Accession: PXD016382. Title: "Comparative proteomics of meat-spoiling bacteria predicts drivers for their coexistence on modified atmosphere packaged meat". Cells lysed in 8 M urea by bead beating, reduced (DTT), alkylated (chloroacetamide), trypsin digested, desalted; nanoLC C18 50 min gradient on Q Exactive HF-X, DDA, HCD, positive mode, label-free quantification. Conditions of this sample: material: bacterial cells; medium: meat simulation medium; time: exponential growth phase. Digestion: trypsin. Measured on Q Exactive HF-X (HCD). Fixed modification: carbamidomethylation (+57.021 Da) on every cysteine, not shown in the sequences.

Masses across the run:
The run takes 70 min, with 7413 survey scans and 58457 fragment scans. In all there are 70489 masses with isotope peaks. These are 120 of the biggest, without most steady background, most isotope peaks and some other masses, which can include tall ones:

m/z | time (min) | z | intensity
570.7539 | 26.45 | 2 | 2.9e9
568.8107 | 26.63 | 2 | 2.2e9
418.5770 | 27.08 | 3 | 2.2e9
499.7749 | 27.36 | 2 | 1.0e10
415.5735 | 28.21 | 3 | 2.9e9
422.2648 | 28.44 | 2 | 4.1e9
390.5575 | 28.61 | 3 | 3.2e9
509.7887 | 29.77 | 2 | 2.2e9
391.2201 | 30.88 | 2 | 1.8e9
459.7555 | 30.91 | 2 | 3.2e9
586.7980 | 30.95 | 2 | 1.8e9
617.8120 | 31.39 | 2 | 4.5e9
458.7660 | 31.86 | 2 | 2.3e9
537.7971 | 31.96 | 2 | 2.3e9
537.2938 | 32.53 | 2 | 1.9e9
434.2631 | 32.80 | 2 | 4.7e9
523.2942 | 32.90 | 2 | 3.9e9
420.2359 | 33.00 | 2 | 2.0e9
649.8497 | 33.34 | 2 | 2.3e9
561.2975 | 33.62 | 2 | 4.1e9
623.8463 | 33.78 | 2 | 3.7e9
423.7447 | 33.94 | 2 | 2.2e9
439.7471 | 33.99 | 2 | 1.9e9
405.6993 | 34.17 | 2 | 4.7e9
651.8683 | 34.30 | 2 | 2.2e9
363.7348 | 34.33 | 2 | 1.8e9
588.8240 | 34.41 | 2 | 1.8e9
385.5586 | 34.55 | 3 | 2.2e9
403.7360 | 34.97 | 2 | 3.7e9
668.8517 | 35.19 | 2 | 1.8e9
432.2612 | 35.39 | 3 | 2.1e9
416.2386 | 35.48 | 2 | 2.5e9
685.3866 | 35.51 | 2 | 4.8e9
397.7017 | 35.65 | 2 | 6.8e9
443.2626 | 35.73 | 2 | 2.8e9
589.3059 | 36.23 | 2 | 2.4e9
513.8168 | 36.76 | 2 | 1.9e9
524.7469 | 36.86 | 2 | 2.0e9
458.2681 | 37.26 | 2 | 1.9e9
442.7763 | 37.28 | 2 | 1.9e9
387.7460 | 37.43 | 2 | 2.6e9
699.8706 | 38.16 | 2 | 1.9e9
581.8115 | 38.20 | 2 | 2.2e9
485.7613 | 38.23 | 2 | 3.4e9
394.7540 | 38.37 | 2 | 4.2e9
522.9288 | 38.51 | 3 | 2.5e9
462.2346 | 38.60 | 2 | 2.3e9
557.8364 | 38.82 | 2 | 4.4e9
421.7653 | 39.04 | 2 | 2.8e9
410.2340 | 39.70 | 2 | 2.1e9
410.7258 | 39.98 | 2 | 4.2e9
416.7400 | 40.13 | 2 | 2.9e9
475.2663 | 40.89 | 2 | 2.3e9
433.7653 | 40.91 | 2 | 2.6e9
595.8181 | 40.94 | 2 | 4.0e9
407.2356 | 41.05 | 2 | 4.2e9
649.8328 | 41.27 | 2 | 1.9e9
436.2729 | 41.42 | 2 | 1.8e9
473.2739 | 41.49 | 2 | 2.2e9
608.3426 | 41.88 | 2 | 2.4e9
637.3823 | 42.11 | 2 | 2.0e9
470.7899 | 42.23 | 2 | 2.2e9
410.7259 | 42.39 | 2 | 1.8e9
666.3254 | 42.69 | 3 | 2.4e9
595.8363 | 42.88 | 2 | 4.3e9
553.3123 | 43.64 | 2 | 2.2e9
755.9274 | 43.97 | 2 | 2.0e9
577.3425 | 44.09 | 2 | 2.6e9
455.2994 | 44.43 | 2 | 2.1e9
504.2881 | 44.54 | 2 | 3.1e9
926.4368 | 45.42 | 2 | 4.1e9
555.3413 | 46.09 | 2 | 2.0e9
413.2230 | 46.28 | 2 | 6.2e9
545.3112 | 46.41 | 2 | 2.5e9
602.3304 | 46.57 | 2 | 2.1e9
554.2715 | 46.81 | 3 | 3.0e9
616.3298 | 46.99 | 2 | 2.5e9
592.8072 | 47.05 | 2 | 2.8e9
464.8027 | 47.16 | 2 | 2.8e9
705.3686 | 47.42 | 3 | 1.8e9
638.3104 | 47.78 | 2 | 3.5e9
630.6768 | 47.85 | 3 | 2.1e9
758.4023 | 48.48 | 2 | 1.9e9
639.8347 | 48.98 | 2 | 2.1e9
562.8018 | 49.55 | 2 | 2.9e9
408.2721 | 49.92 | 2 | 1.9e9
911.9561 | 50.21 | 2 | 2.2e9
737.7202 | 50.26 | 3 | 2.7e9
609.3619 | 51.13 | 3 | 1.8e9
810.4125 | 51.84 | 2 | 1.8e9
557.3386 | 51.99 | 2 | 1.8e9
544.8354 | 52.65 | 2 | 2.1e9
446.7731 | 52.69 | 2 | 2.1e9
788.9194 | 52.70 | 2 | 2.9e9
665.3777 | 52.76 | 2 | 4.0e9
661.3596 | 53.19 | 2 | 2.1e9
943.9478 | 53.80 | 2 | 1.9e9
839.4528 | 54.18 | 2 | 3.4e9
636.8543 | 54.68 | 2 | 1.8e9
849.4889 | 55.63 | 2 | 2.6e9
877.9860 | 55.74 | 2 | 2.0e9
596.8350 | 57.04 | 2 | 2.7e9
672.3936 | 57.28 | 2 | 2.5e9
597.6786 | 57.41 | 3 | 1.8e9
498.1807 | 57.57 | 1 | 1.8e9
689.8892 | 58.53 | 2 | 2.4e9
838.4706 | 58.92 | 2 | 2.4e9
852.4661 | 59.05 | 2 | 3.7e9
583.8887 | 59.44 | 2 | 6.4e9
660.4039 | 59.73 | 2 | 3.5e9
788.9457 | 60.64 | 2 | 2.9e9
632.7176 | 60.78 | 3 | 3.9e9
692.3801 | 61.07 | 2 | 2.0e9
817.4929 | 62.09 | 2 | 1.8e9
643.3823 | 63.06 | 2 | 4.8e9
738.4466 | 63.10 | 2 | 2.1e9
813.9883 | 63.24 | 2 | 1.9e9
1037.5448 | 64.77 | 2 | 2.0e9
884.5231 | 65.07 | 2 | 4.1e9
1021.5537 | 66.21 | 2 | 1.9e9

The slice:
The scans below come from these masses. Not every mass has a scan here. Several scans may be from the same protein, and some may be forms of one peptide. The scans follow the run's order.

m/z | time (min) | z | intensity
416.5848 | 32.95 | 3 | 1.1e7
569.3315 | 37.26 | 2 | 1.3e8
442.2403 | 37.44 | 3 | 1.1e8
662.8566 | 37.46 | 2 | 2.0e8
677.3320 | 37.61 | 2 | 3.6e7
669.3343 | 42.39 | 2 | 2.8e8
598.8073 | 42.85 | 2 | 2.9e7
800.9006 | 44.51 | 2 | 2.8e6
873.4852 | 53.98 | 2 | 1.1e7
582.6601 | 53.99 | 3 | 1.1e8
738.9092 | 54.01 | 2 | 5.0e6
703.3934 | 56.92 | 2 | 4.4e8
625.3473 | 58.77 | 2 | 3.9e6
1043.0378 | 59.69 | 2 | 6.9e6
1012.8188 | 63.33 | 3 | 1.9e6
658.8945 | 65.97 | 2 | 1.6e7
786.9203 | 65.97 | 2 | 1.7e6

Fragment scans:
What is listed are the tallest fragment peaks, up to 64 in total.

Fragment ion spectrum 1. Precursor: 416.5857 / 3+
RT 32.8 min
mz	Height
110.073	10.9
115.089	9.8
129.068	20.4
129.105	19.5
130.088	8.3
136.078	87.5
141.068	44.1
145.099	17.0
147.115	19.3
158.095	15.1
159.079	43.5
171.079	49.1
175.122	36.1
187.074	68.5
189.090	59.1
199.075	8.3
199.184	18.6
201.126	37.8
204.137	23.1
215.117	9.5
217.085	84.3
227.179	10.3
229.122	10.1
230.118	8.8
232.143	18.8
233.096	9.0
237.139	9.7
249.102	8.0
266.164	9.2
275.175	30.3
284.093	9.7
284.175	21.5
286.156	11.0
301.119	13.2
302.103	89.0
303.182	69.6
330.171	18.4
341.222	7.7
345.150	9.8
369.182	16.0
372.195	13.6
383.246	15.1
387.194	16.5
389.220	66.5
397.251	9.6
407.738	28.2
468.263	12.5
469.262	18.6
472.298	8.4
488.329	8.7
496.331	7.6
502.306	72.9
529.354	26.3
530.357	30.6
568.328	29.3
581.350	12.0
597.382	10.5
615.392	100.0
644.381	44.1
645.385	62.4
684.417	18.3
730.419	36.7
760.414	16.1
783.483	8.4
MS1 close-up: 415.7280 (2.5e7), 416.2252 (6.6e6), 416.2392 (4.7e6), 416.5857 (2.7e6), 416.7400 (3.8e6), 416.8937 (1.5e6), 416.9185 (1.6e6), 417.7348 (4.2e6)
What it could be:
* KNPQIVVGT(-18.01)PGR	toss-up, 40%
Protein: DEAD-box ATP-dependent RNA helicase CshA (cshA, A0A2X0QDV6), if the peptide is right
What each peak is:
* 175.122 = y(1)
* 232.143 = y(2)
* 469.262 = y(5)
* 568.328 = y(6)
* 468.263 = b(4)
* 581.350 = b(5)
* 158.095 = y(1)-NH3
* 215.117 = y(2)-NH3

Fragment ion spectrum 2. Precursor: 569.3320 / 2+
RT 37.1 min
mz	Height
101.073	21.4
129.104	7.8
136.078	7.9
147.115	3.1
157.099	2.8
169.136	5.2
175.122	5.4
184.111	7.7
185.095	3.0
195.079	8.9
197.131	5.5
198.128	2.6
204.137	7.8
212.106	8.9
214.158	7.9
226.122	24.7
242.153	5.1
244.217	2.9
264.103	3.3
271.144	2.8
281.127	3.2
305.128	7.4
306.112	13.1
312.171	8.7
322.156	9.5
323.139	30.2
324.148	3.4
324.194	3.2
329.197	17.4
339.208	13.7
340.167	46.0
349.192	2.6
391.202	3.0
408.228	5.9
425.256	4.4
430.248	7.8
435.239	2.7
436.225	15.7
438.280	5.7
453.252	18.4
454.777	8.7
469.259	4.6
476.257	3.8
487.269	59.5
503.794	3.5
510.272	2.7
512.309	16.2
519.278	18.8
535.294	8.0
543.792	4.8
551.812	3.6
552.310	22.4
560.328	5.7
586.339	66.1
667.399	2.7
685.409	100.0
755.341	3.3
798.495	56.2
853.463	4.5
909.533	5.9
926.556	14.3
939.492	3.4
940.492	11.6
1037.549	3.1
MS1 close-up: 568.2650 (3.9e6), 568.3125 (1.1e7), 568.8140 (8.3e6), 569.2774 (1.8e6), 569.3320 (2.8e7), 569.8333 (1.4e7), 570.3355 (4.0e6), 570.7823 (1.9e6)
What it could be:
* NPQIVVGTPGR	near certain, 99%
Protein: DEAD-box ATP-dependent RNA helicase CshA (cshA, A0A2X0QDV6)
What each peak is:
* 175.122 = y(1)
* 329.197 = y(3)
* 430.248 = y(4)
* 487.269 = y(5)
* 586.339 = y(6)
* 685.409 = y(7)
* 798.495 = y(8)
* 926.556 = y(9)
* 512.309 = y(10)++
* 212.106 = b(2)
* 340.167 = b(3)
* 453.252 = b(4)
* 469.259 = y(5)-H2O
* 667.399 = y(7)-H2O
* 909.533 = y(9)-NH3
* 454.777 = y(9)-H2O++
* 503.794 = y(10)-NH3++
* 195.079 = b(2)-NH3
* 322.156 = b(3)-H2O
* 323.139 = b(3)-NH3
* 435.239 = b(4)-H2O
* 436.225 = b(4)-NH3
* 535.294 = b(5)-NH3
* 184.111 = a(2)
* 312.171 = a(3)
* 425.256 = a(4)
* 560.328 = prec-H2O++
* 129.104 = int. VG-CO
* 157.099 = int. VG
* 198.128 = int. PQ-CO
* 214.158 = int. QI-CO
* 226.122 = int. PQ
* 242.153 = int. QI
* 339.208 = int. PQI
* 438.280 = int. PQIV
* 101.073 = Q immonium

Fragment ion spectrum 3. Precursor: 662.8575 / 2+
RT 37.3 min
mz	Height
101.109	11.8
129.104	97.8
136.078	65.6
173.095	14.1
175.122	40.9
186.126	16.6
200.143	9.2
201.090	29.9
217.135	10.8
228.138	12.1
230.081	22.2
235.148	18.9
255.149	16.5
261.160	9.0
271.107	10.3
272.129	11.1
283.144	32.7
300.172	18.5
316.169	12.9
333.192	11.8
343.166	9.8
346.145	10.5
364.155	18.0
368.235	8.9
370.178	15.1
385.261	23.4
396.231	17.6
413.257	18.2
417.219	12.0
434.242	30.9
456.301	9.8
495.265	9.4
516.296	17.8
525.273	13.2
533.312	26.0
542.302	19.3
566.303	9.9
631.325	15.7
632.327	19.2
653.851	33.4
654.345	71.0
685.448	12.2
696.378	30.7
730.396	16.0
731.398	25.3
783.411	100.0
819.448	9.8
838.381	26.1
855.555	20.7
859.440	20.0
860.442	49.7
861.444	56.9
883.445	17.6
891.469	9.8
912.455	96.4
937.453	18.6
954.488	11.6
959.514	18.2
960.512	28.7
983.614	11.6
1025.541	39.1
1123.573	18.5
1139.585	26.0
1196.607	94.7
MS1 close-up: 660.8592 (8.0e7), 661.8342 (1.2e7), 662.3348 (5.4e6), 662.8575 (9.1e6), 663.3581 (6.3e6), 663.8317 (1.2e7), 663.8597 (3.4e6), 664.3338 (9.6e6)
What it could be:
* KGNLESYVTSAR	near certain, 99%
Protein: DEAD-box ATP-dependent RNA helicase CshA (cshA, A0A2X0QDV6)
What each peak is:
* 175.122 = y(1)
* 333.192 = y(3)
* 434.242 = y(4)
* 533.312 = y(5)
* 696.378 = y(6)
* 783.411 = y(7)
* 912.455 = y(8)
* 1025.541 = y(9)
* 1139.585 = y(10)
* 1196.607 = y(11)
* 186.126 = b(2)
* 300.172 = b(3)
* 413.257 = b(4)
* 542.302 = b(5)
* 891.469 = b(8)
* 316.169 = y(3)-NH3
* 417.219 = y(4)-NH3
* 283.144 = b(3)-NH3
* 396.231 = b(4)-NH3
* 525.273 = b(5)-NH3
* 101.109 = a(1)
* 385.261 = a(4)
* 653.851 = prec-H2O++
* 654.345 = prec-NH3++
* 200.143 = int. NL-CO
* 228.138 = int. NL
* 136.078 = Y immonium
Likely co-fragmented peptide: EAYVEVDQGGVR (2+), giving b(2) 201.090, b(3) 364.155, y(5) 516.296, y(6) 631.325, y(7) 730.396, y(8) 859.440

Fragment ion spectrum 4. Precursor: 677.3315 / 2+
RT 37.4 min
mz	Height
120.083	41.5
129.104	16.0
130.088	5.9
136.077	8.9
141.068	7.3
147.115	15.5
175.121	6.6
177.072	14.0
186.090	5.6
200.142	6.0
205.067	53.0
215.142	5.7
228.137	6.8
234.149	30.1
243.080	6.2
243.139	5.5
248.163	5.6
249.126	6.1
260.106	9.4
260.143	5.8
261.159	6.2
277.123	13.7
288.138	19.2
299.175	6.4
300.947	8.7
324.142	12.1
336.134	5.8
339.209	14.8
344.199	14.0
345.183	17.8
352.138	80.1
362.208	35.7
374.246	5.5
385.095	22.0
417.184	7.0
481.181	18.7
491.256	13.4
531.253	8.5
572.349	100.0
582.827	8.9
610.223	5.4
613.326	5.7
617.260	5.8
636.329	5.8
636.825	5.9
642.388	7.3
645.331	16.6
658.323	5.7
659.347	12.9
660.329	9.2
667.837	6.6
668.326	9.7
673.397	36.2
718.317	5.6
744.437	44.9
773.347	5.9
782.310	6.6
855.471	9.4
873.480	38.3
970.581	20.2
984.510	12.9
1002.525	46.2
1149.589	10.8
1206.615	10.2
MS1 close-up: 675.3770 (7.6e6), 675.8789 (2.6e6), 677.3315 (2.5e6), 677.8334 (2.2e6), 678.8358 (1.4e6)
What it could be:
* M(+15.99)GFEEATPIQSK	near certain, 99%
Protein: DEAD-box ATP-dependent RNA helicase CshA (cshA, A0A2X0QDV6)
What each peak is:
* 147.115 = y(1)
* 234.149 = y(2)
* 362.208 = y(3)
* 572.349 = y(5)
* 673.397 = y(6)
* 744.437 = y(7)
* 873.480 = y(8)
* 1002.525 = y(9)
* 1149.589 = y(10)
* 1206.615 = y(11)
* 205.067 = b(2)
* 352.138 = b(3)
* 481.181 = b(4)
* 610.223 = b(5)
* 782.310 = b(7)
* 129.104 = y(1)-H2O
* 130.088 = y(1)-NH3
* 344.199 = y(3)-H2O
* 345.183 = y(3)-NH3
* 855.471 = y(8)-H2O
* 984.510 = y(9)-H2O
* 141.068 = b(2)-CH4SO
* 288.138 = b(3)-CH4SO
* 417.184 = b(4)-CH4SO
* 718.317 = b(7)-CH4SO
* 177.072 = a(2)
* 324.142 = a(3)
* 645.331 = prec-CH4SO++
* 668.326 = prec-H2O++
* 249.126 = int. FE-CO
* 277.123 = int. FE
* 339.209 = int. PIQ
* 120.083 = F immonium

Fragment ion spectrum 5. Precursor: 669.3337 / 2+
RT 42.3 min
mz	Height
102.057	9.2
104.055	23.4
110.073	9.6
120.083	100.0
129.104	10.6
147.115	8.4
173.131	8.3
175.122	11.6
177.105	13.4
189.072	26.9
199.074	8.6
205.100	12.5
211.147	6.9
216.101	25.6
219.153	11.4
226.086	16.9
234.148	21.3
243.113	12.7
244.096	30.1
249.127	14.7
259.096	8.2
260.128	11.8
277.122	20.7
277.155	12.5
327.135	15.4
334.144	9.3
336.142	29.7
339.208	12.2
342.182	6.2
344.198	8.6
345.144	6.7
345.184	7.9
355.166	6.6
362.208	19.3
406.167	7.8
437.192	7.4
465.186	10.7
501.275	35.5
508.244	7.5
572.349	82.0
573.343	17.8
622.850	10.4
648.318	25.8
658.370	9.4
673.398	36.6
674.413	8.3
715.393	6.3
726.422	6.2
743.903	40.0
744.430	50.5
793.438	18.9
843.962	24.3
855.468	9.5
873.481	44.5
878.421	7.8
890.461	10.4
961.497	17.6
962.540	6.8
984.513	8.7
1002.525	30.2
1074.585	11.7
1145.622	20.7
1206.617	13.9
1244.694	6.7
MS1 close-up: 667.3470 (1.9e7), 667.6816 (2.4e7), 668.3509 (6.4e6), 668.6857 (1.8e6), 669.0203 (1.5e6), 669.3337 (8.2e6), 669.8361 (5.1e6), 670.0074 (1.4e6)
Compared with scan 4, the neutral mass is about 16.00 Da lighter. Shared peaks include scan 4's y(2), y(3), y(5), y(6), y(7), y(8), y(9) and y(11). Moved by the same mass: scan 4's b(2) to 189.072, b(3) to 336.142, b(4) to 465.186.
What it could be:
* MGFEEATPIQSK	near certain, 99%
Protein: DEAD-box ATP-dependent RNA helicase CshA (cshA, A0A2X0QDV6)
What each peak is:
* 147.115 = y(1)
* 234.148 = y(2)
* 362.208 = y(3)
* 572.349 = y(5)
* 673.398 = y(6)
* 744.430 = y(7)
* 873.481 = y(8)
* 1002.525 = y(9)
* 1206.617 = y(11)
* 189.072 = b(2)
* 336.142 = b(3)
* 465.186 = b(4)
* 129.104 = y(1)-H2O
* 344.198 = y(3)-H2O
* 345.184 = y(3)-NH3
* 726.422 = y(7)-H2O
* 855.468 = y(8)-H2O
* 984.513 = y(9)-H2O
* 437.192 = a(4)
* 177.105 = int. GF-CO
* 205.100 = int. GF
* 211.147 = int. PI
* 216.101 = int. QS
* 249.127 = int. FE-CO
* 259.096 = int. EE
* 277.122 = int. FE
* 334.144 = int. GFE
* 339.208 = int. PIQ
* 406.167 = int. FEE
* 102.057 = E immonium
* 104.055 = M immonium
* 120.083 = F immonium

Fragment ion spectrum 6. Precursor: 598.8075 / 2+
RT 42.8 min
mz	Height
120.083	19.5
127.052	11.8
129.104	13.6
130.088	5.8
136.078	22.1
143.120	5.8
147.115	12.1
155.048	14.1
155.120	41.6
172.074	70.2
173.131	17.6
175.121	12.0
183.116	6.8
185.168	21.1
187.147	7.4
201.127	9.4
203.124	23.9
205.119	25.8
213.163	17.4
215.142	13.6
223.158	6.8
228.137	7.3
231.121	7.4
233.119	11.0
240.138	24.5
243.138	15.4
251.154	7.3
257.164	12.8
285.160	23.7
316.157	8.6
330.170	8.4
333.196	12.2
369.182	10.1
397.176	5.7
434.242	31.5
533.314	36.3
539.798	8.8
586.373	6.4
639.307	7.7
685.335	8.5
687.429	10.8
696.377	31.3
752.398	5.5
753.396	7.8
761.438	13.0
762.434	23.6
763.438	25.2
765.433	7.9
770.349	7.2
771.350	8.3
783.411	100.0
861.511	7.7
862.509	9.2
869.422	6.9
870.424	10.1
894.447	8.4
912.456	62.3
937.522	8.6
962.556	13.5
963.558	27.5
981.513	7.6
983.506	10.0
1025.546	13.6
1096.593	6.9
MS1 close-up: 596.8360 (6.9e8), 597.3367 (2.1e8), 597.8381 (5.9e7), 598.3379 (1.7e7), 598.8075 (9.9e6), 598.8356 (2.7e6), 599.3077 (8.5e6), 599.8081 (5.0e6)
Relative to scan 3, the neutral mass is about 128.10 Da lighter. Shared peaks include that scan's y(1), y(3), y(4), y(5), y(6), y(7), y(8) and y(9). Moved by the same mass: that scan's b(3) to 172.074 (b(2) here), b(4) to 285.160 (b(3) here).
What it could be:
* GNLESYVTSAR	near certain, 99%
Protein: DEAD-box ATP-dependent RNA helicase CshA (cshA, A0A2X0QDV6)
What each peak is:
* 175.121 = y(1)
* 333.196 = y(3)
* 434.242 = y(4)
* 533.314 = y(5)
* 696.377 = y(6)
* 783.411 = y(7)
* 912.456 = y(8)
* 1025.546 = y(9)
* 172.074 = b(2)
* 285.160 = b(3)
* 894.447 = y(8)-H2O
* 155.048 = b(2)-NH3
* 397.176 = b(4)-NH3
* 257.164 = a(3)
* 173.131 = int. VT-CO
* 183.116 = int. VT-H2O
* 201.127 = int. VT
* 215.142 = int. LE-CO
* 228.137 = int. NL
* 243.138 = int. LE
* 330.170 = int. LES
* 136.078 = Y immonium

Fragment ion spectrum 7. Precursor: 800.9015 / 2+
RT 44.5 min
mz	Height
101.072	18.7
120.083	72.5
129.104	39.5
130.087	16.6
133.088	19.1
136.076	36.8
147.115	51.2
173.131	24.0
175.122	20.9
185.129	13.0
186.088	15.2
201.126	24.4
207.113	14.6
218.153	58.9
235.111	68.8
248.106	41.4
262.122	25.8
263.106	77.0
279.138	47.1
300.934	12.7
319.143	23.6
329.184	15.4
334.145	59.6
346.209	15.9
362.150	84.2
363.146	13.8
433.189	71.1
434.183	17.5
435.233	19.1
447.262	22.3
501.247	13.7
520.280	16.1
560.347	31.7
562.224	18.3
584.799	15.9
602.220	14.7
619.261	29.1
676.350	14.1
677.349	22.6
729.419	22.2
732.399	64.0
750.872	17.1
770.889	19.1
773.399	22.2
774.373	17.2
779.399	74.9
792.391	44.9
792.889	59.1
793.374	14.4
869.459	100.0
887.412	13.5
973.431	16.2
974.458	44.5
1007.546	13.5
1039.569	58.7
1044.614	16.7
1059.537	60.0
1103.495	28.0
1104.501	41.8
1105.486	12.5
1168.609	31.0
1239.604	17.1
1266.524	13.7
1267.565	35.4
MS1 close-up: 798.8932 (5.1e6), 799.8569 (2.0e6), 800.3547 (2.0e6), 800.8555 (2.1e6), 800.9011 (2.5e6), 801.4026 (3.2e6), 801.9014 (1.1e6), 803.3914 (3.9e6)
What it could be:
* (+43.01)-GFNAEGIHGDLTQAK	very likely, 90%
Protein: DEAD-box ATP-dependent RNA helicase CshA (cshA, A0A2X0QDV6)
What each peak is:
* 147.115 = y(1)
* 218.153 = y(2)
* 346.209 = y(3)
* 447.262 = y(4)
* 560.347 = y(5)
* 732.399 = y(7)
* 869.459 = y(8)
* 435.233 = y(8)++
* 1039.569 = y(10)
* 520.280 = y(10)++
* 1168.609 = y(11)
* 677.349 = y(13)++
* 248.106 = b(2)
* 362.150 = b(3)
* 433.189 = b(4)
* 619.261 = b(6)
* 129.104 = y(1)-H2O
* 130.087 = y(1)-NH3
* 201.126 = y(2)-NH3
* 329.184 = y(3)-NH3
* 602.220 = b(6)-NH3
* 792.391 = prec-NH3++
* 186.088 = int. NA
* 262.122 = int. FN
* 101.072 = Q immonium
* 120.083 = F immonium
* 792.889 = prec-NH3++ isotope

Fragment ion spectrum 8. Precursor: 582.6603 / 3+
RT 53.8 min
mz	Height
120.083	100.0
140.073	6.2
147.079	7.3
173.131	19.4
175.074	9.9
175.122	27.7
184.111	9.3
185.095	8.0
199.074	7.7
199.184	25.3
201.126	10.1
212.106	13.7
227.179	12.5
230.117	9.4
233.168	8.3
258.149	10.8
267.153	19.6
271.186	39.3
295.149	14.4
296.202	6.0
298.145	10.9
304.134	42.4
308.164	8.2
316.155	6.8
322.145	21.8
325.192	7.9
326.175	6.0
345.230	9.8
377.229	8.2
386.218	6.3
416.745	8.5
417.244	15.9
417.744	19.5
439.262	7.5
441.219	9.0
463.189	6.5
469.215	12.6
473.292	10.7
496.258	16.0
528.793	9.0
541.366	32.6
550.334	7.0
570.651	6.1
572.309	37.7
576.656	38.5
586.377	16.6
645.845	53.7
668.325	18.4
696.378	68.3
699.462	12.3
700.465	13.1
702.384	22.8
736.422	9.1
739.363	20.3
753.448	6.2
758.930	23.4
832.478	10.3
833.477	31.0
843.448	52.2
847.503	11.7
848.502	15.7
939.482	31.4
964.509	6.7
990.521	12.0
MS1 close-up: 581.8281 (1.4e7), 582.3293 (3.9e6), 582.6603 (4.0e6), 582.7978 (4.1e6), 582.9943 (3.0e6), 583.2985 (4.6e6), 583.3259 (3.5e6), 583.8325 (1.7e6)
What it could be:
* QTLLFSATMPDPIRR	near certain, 99%
Protein: DEAD-box ATP-dependent RNA helicase CshA (cshA, A0A2X0QDV6)
What each peak is:
* 175.122 = y(1)
* 541.366 = y(4)
* 271.186 = y(4)++
* 753.448 = y(6)
* 377.229 = y(6)++
* 528.793 = y(9)++
* 572.309 = y(10)++
* 645.845 = y(11)++
* 702.384 = y(12)++
* 758.930 = y(13)++
* 230.117 = b(2)
* 736.422 = y(6)-NH3
* 212.106 = b(2)-H2O
* 325.192 = b(3)-H2O
* 326.175 = b(3)-NH3
* 439.262 = b(4)-NH3
* 576.656 = prec-H2O+++
* 120.083 = F immonium

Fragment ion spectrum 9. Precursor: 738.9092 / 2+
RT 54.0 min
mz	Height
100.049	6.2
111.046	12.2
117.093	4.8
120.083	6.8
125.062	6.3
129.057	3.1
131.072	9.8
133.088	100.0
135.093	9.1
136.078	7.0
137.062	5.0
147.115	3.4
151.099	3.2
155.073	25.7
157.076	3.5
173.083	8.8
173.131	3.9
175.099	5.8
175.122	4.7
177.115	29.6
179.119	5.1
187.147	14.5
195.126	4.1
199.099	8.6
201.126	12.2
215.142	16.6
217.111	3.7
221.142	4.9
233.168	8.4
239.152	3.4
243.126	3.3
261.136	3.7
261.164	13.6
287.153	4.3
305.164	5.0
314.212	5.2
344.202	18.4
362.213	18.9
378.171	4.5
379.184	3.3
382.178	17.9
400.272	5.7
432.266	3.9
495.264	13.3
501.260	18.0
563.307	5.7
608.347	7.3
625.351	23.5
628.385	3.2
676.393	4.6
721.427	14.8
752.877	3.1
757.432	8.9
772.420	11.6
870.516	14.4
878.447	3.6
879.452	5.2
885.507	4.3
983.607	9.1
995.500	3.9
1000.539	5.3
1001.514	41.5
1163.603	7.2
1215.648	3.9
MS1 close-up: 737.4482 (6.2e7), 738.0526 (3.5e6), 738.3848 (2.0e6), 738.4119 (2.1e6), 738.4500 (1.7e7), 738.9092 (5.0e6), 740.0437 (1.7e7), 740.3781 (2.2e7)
What it could be:
* TIVYDIFPPQQR	very likely, 95%
Protein: MFS transporter (CNY62_05755, A0A1D2LGI6)
What each peak is:
* 175.122 = y(1)
* 625.351 = y(5)
* 772.420 = y(6)
* 885.507 = y(7)
* 1000.539 = y(8)
* 1163.603 = y(9)
* 215.142 = b(2)
* 314.212 = b(3)
* 187.147 = a(2)
* 120.083 = F immonium
* 136.078 = Y immonium

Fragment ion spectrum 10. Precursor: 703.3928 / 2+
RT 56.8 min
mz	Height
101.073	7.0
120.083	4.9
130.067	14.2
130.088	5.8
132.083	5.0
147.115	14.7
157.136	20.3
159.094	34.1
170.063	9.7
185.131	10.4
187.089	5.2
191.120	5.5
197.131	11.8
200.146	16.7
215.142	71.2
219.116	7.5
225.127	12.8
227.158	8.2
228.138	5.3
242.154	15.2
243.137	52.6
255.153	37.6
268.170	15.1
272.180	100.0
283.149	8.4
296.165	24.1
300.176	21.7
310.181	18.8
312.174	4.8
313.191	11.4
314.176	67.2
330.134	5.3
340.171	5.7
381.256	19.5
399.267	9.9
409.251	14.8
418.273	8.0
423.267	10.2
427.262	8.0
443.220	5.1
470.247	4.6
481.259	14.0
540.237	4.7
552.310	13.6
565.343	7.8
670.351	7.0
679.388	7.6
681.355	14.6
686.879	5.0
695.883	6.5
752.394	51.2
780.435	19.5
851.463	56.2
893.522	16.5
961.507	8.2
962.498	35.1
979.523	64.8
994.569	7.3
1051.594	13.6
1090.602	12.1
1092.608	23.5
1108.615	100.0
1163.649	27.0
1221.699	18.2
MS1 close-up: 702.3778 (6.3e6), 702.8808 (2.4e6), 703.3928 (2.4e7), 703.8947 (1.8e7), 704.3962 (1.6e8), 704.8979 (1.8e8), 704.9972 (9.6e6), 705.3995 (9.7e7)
What it could be:
* ELAIQVAEELYK	near certain, 99%
Protein: DEAD-box ATP-dependent RNA helicase CshA (cshA, A0A2X0QDV6)
What each peak is:
* 147.115 = y(1)
* 310.181 = y(2)
* 423.267 = y(3)
* 552.310 = y(4)
* 681.355 = y(5)
* 752.394 = y(6)
* 851.463 = y(7)
* 979.523 = y(8)
* 1092.608 = y(9)
* 1163.649 = y(10)
* 243.137 = b(2)
* 314.176 = b(3)
* 427.262 = b(4)
* 130.088 = y(1)-NH3
* 961.507 = y(8)-H2O
* 962.498 = y(8)-NH3
* 481.259 = y(8)-H2O++
* 225.127 = b(2)-H2O
* 296.165 = b(3)-H2O
* 409.251 = b(4)-H2O
* 215.142 = a(2)
* 399.267 = a(4)
* 157.136 = int. LA-CO
* 185.131 = int. LA
* 228.138 = int. QV
* 242.154 = int. IQ
* 313.191 = int. AIQ
* 330.134 = int. AEE
* 443.220 = int. AEEL
* 101.073 = Q immonium

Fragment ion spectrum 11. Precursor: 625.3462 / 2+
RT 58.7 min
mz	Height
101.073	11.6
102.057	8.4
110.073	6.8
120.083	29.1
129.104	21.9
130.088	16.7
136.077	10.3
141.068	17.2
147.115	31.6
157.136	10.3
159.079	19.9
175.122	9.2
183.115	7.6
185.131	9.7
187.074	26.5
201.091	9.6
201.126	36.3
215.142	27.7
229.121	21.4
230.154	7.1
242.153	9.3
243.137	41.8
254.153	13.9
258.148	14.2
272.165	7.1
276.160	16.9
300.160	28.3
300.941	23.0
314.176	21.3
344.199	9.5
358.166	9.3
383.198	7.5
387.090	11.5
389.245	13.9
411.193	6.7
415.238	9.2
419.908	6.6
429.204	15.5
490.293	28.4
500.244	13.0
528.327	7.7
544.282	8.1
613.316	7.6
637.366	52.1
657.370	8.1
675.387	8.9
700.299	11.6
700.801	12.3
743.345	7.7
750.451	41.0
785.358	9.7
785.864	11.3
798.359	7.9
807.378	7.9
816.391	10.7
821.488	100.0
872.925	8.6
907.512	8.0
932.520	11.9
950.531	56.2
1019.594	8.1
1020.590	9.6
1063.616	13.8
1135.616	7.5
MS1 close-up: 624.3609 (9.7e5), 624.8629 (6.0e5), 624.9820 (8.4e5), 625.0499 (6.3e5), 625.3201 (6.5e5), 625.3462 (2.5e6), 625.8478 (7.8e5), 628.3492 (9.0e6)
What it could be:
* ADLEALFTIEK	near certain, 99%
Protein: DNA repair protein RecN (recN, A0A1D2LNW0)
What each peak is:
* 147.115 = y(1)
* 276.160 = y(2)
* 389.245 = y(3)
* 490.293 = y(4)
* 637.366 = y(5)
* 750.451 = y(6)
* 821.488 = y(7)
* 950.531 = y(8)
* 1063.616 = y(9)
* 187.074 = b(2)
* 300.160 = b(3)
* 429.204 = b(4)
* 500.244 = b(5)
* 129.104 = y(1)-H2O
* 130.088 = y(1)-NH3
* 258.148 = y(2)-H2O
* 932.520 = y(8)-H2O
* 411.193 = b(4)-H2O
* 159.079 = a(2)
* 272.165 = a(3)
* 157.136 = int. AL-CO
* 185.131 = int. AL
* 201.091 = int. EA
* 201.126 = int. DL-CO
* 215.142 = int. TI
* 229.121 = int. DL
* 243.137 = int. LE
* 314.176 = int. LEA
* 358.166 = int. DLE
* 102.057 = E immonium
* 120.083 = F immonium

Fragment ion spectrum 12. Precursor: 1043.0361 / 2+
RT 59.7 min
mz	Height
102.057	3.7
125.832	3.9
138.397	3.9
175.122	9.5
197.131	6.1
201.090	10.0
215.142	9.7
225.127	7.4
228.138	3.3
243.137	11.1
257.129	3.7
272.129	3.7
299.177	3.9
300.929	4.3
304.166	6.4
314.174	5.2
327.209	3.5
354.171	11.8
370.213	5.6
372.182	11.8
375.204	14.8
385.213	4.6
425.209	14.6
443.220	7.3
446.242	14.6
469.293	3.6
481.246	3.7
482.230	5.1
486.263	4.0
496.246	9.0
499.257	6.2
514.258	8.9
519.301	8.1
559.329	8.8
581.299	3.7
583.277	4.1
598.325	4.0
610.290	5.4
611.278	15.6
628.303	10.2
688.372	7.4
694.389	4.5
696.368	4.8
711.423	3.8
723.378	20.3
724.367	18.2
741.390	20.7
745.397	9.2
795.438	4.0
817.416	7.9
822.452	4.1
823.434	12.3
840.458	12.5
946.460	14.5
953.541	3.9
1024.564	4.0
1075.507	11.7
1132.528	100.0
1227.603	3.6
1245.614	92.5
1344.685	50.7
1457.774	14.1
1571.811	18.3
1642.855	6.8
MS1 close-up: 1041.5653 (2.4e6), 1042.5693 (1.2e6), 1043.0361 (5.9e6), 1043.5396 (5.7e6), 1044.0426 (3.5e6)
What it could be:
* ELEAANLVLGEEEELAAER	near certain, 99%
Protein: DNA repair protein RecN (recN, A0A1D2LNW0)
What each peak is:
* 175.122 = y(1)
* 304.166 = y(2)
* 375.204 = y(3)
* 446.242 = y(4)
* 559.329 = y(5)
* 688.372 = y(6)
* 817.416 = y(7)
* 946.460 = y(8)
* 1075.507 = y(9)
* 1132.528 = y(10)
* 1245.614 = y(11)
* 1344.685 = y(12)
* 1457.774 = y(13)
* 1571.811 = y(14)
* 1642.855 = y(15)
* 243.137 = b(2)
* 372.182 = b(3)
* 443.220 = b(4)
* 514.258 = b(5)
* 628.303 = b(6)
* 741.390 = b(7)
* 840.458 = b(8)
* 953.541 = b(9)
* 1227.603 = y(11)-H2O
* 225.127 = b(2)-H2O
* 354.171 = b(3)-H2O
* 425.209 = b(4)-H2O
* 496.246 = b(5)-H2O
* 610.290 = b(6)-H2O
* 611.278 = b(6)-NH3
* 723.378 = b(7)-H2O
* 724.367 = b(7)-NH3
* 822.452 = b(8)-H2O
* 823.434 = b(8)-NH3
* 102.057 = a(1)
* 215.142 = a(2)
* 486.263 = a(5)
* 201.090 = int. EA
* 228.138 = int. NL
* 257.129 = int. AAN
* 272.129 = int. EAA
* 299.177 = int. ANL
* 314.174 = int. LEA
* 327.209 = int. NLV
* 370.213 = int. AANL
* 385.213 = int. LEAA

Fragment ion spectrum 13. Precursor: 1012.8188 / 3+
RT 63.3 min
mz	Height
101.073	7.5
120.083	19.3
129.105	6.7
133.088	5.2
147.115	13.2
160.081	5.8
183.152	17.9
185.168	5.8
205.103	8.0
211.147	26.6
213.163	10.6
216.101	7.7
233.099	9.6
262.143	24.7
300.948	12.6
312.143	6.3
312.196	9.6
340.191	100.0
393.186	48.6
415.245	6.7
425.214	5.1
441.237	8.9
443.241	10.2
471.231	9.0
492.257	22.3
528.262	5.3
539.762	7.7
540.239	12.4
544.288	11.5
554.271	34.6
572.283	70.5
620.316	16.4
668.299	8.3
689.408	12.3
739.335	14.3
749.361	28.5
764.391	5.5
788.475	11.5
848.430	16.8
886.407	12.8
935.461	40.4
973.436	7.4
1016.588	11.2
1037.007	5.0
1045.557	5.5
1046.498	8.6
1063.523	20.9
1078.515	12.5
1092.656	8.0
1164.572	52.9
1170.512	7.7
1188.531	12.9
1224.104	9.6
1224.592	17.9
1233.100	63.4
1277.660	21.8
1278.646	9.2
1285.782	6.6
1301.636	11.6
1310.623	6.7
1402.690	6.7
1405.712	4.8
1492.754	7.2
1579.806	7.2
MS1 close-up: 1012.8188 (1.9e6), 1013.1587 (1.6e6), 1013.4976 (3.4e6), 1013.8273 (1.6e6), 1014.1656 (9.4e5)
What it could be:
* MTPLEPPTEDQAFSSQLTQSVEQVMDK	very likely, 90%
Protein: DEAD-box ATP-dependent RNA helicase CshA (cshA, A0A2X0QDV6)
What each peak is:
* 147.115 = y(1)
* 262.143 = y(2)
* 393.186 = y(3)
* 492.257 = y(4)
* 620.316 = y(5)
* 749.361 = y(6)
* 848.430 = y(7)
* 935.461 = y(8)
* 1063.523 = y(9)
* 1164.572 = y(10)
* 1277.660 = y(11)
* 1405.712 = y(12)
* 1492.754 = y(13)
* 1233.100 = y(22)++
* 1402.690 = y(25)++
* 233.099 = b(2)
* 443.241 = b(4)
* 572.283 = b(5)
* 1310.623 = b(12)
* 129.105 = y(1)-H2O
* 1046.498 = y(9)-NH3
* 1224.592 = y(22)-NH3++
* 312.143 = b(3)-H2O
* 554.271 = b(5)-H2O
* 205.103 = a(2)
* 415.245 = a(4)
* 544.288 = a(5)
* 183.152 = int. PL-CO
* 211.147 = int. PL
* 216.101 = int. SQ
* 312.196 = int. TPL
* 340.191 = int. PLE
* 540.239 = int. PPTED
* 668.299 = int. PPTEDQ
* 101.073 = Q immonium
* 120.083 = F immonium

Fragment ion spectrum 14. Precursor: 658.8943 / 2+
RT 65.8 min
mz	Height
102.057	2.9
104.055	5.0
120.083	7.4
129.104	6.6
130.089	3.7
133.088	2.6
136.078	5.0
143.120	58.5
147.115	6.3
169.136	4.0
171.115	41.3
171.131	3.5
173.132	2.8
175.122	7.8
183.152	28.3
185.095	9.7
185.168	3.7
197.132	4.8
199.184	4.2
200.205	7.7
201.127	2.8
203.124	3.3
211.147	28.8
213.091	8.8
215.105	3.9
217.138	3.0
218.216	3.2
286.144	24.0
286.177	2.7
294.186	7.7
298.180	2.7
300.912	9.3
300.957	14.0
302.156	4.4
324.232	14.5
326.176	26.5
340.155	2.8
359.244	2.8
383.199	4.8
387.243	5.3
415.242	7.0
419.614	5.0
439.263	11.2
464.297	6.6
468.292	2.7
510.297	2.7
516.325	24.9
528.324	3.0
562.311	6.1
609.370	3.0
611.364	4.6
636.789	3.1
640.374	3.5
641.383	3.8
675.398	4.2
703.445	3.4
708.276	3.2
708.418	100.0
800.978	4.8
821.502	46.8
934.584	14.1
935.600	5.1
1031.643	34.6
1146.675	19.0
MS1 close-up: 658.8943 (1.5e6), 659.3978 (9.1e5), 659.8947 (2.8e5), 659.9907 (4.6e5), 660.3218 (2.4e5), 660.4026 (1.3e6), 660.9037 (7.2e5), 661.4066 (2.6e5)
What it could be:
* AVDPILPFGLFK	near certain, 99%
Protein: MFS transporter (CNY62_05755, A0A1D2LGI6)
What each peak is:
* 147.115 = y(1)
* 294.186 = y(2)
* 464.297 = y(4)
* 611.364 = y(5)
* 708.418 = y(6)
* 821.502 = y(7)
* 934.584 = y(8)
* 1031.643 = y(9)
* 516.325 = y(9)++
* 1146.675 = y(10)
* 171.115 = b(2)
* 286.144 = b(3)
* 383.199 = b(4)
* 609.370 = b(6)
* 129.104 = y(1)-H2O
* 130.089 = y(1)-NH3
* 143.120 = a(2)
* 183.152 = int. PI-CO
* 185.095 = int. DP-CO
* 211.147 = int. PI
* 213.091 = int. DP
* 215.105 = int. VD
* 302.156 = int. PFG
* 324.232 = int. PIL
* 326.176 = int. DPI
* 415.242 = int. LPFG
* 439.263 = int. DPIL
* 562.311 = int. PFGLF
* 120.083 = F immonium

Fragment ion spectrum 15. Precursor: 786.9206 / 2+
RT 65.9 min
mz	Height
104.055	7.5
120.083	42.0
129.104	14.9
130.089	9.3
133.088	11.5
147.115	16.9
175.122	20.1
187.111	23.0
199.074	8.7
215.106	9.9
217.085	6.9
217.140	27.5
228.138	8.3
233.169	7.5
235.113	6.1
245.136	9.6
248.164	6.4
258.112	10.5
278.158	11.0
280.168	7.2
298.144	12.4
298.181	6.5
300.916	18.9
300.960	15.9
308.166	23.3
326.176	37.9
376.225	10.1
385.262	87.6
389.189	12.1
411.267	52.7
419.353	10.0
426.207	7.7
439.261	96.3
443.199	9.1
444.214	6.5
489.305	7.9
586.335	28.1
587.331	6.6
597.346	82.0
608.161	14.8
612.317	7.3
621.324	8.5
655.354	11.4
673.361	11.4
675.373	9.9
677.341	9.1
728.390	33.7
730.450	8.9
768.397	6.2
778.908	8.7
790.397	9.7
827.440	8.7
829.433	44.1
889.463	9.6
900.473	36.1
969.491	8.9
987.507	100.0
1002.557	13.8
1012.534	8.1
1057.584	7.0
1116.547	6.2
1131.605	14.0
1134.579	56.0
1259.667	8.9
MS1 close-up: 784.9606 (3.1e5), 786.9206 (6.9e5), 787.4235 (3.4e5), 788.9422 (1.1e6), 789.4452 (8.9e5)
What it could be:
* (-17.03)-QTLLFSATMPDPIR	near certain, 99%
Protein: DEAD-box ATP-dependent RNA helicase CshA (cshA, A0A2X0QDV6)
What each peak is:
* 175.122 = y(1)
* 385.262 = y(3)
* 597.346 = y(5)
* 728.390 = y(6)
* 829.433 = y(7)
* 900.473 = y(8)
* 987.507 = y(9)
* 1134.579 = y(10)
* 326.176 = b(3)
* 439.261 = b(4)
* 586.335 = b(5)
* 673.361 = b(6)
* 969.491 = y(9)-H2O
* 308.166 = b(3)-H2O
* 655.354 = b(6)-H2O
* 827.440 = b(8)-H2O
* 298.181 = a(3)
* 411.267 = a(4)
* 235.113 = int. FS
* 104.055 = M immonium
* 120.083 = F immonium

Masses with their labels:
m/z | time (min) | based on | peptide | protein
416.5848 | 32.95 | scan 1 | KNPQIVVGT(-18.01)PGR (only a guess) | cshA, if the peptide is right
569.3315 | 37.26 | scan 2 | NPQIVVGTPGR | cshA
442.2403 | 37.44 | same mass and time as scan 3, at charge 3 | KGNLESYVTSAR | cshA
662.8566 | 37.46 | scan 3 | KGNLESYVTSAR | cshA
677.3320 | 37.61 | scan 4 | M(+15.99)GFEEATPIQSK | cshA
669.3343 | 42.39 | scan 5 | MGFEEATPIQSK | cshA
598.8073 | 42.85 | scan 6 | GNLESYVTSAR | cshA
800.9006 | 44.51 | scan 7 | (+43.01)-GFNAEGIHGDLTQAK | cshA
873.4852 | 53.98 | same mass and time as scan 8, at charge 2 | QTLLFSATMPDPIRR | cshA
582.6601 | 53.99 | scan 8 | QTLLFSATMPDPIRR | cshA
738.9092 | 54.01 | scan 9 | TIVYDIFPPQQR | MFS transporter (A0A1D2LGI6)
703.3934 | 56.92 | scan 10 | ELAIQVAEELYK | cshA
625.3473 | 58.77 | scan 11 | ADLEALFTIEK | recN
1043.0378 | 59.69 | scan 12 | ELEAANLVLGEEEELAAER | recN
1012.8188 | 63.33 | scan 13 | MTPLEPPTEDQAFSSQLTQSVEQVMDK | cshA
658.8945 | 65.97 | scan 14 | AVDPILPFGLFK | MFS transporter (A0A1D2LGI6)
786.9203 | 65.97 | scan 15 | (-17.03)-QTLLFSATMPDPIR | cshA

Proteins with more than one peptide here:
- Scans 2, 3, 4, 5, 6, 7, 8, 10, 13 and 15: 9 peptides of DEAD-box ATP-dependent RNA helicase CshA (cshA, A0A2X0QDV6). These scans cover residues 20-31, 81-92, 120-130, 177-191, 264-278, 363-389 and 392-403 of its 516 residues. Scan 1 may belong here too.
- Scans 9 and 14: 2 peptides of MFS transporter (CNY62_05755, A0A1D2LGI6). These scans cover residues 118-129 and 247-258 of its 495 residues.
- Scans 11 and 12: 2 peptides of DNA repair protein RecN (recN, A0A1D2LNW0). These scans cover residues 62-72 and 199-217 of its 560 residues.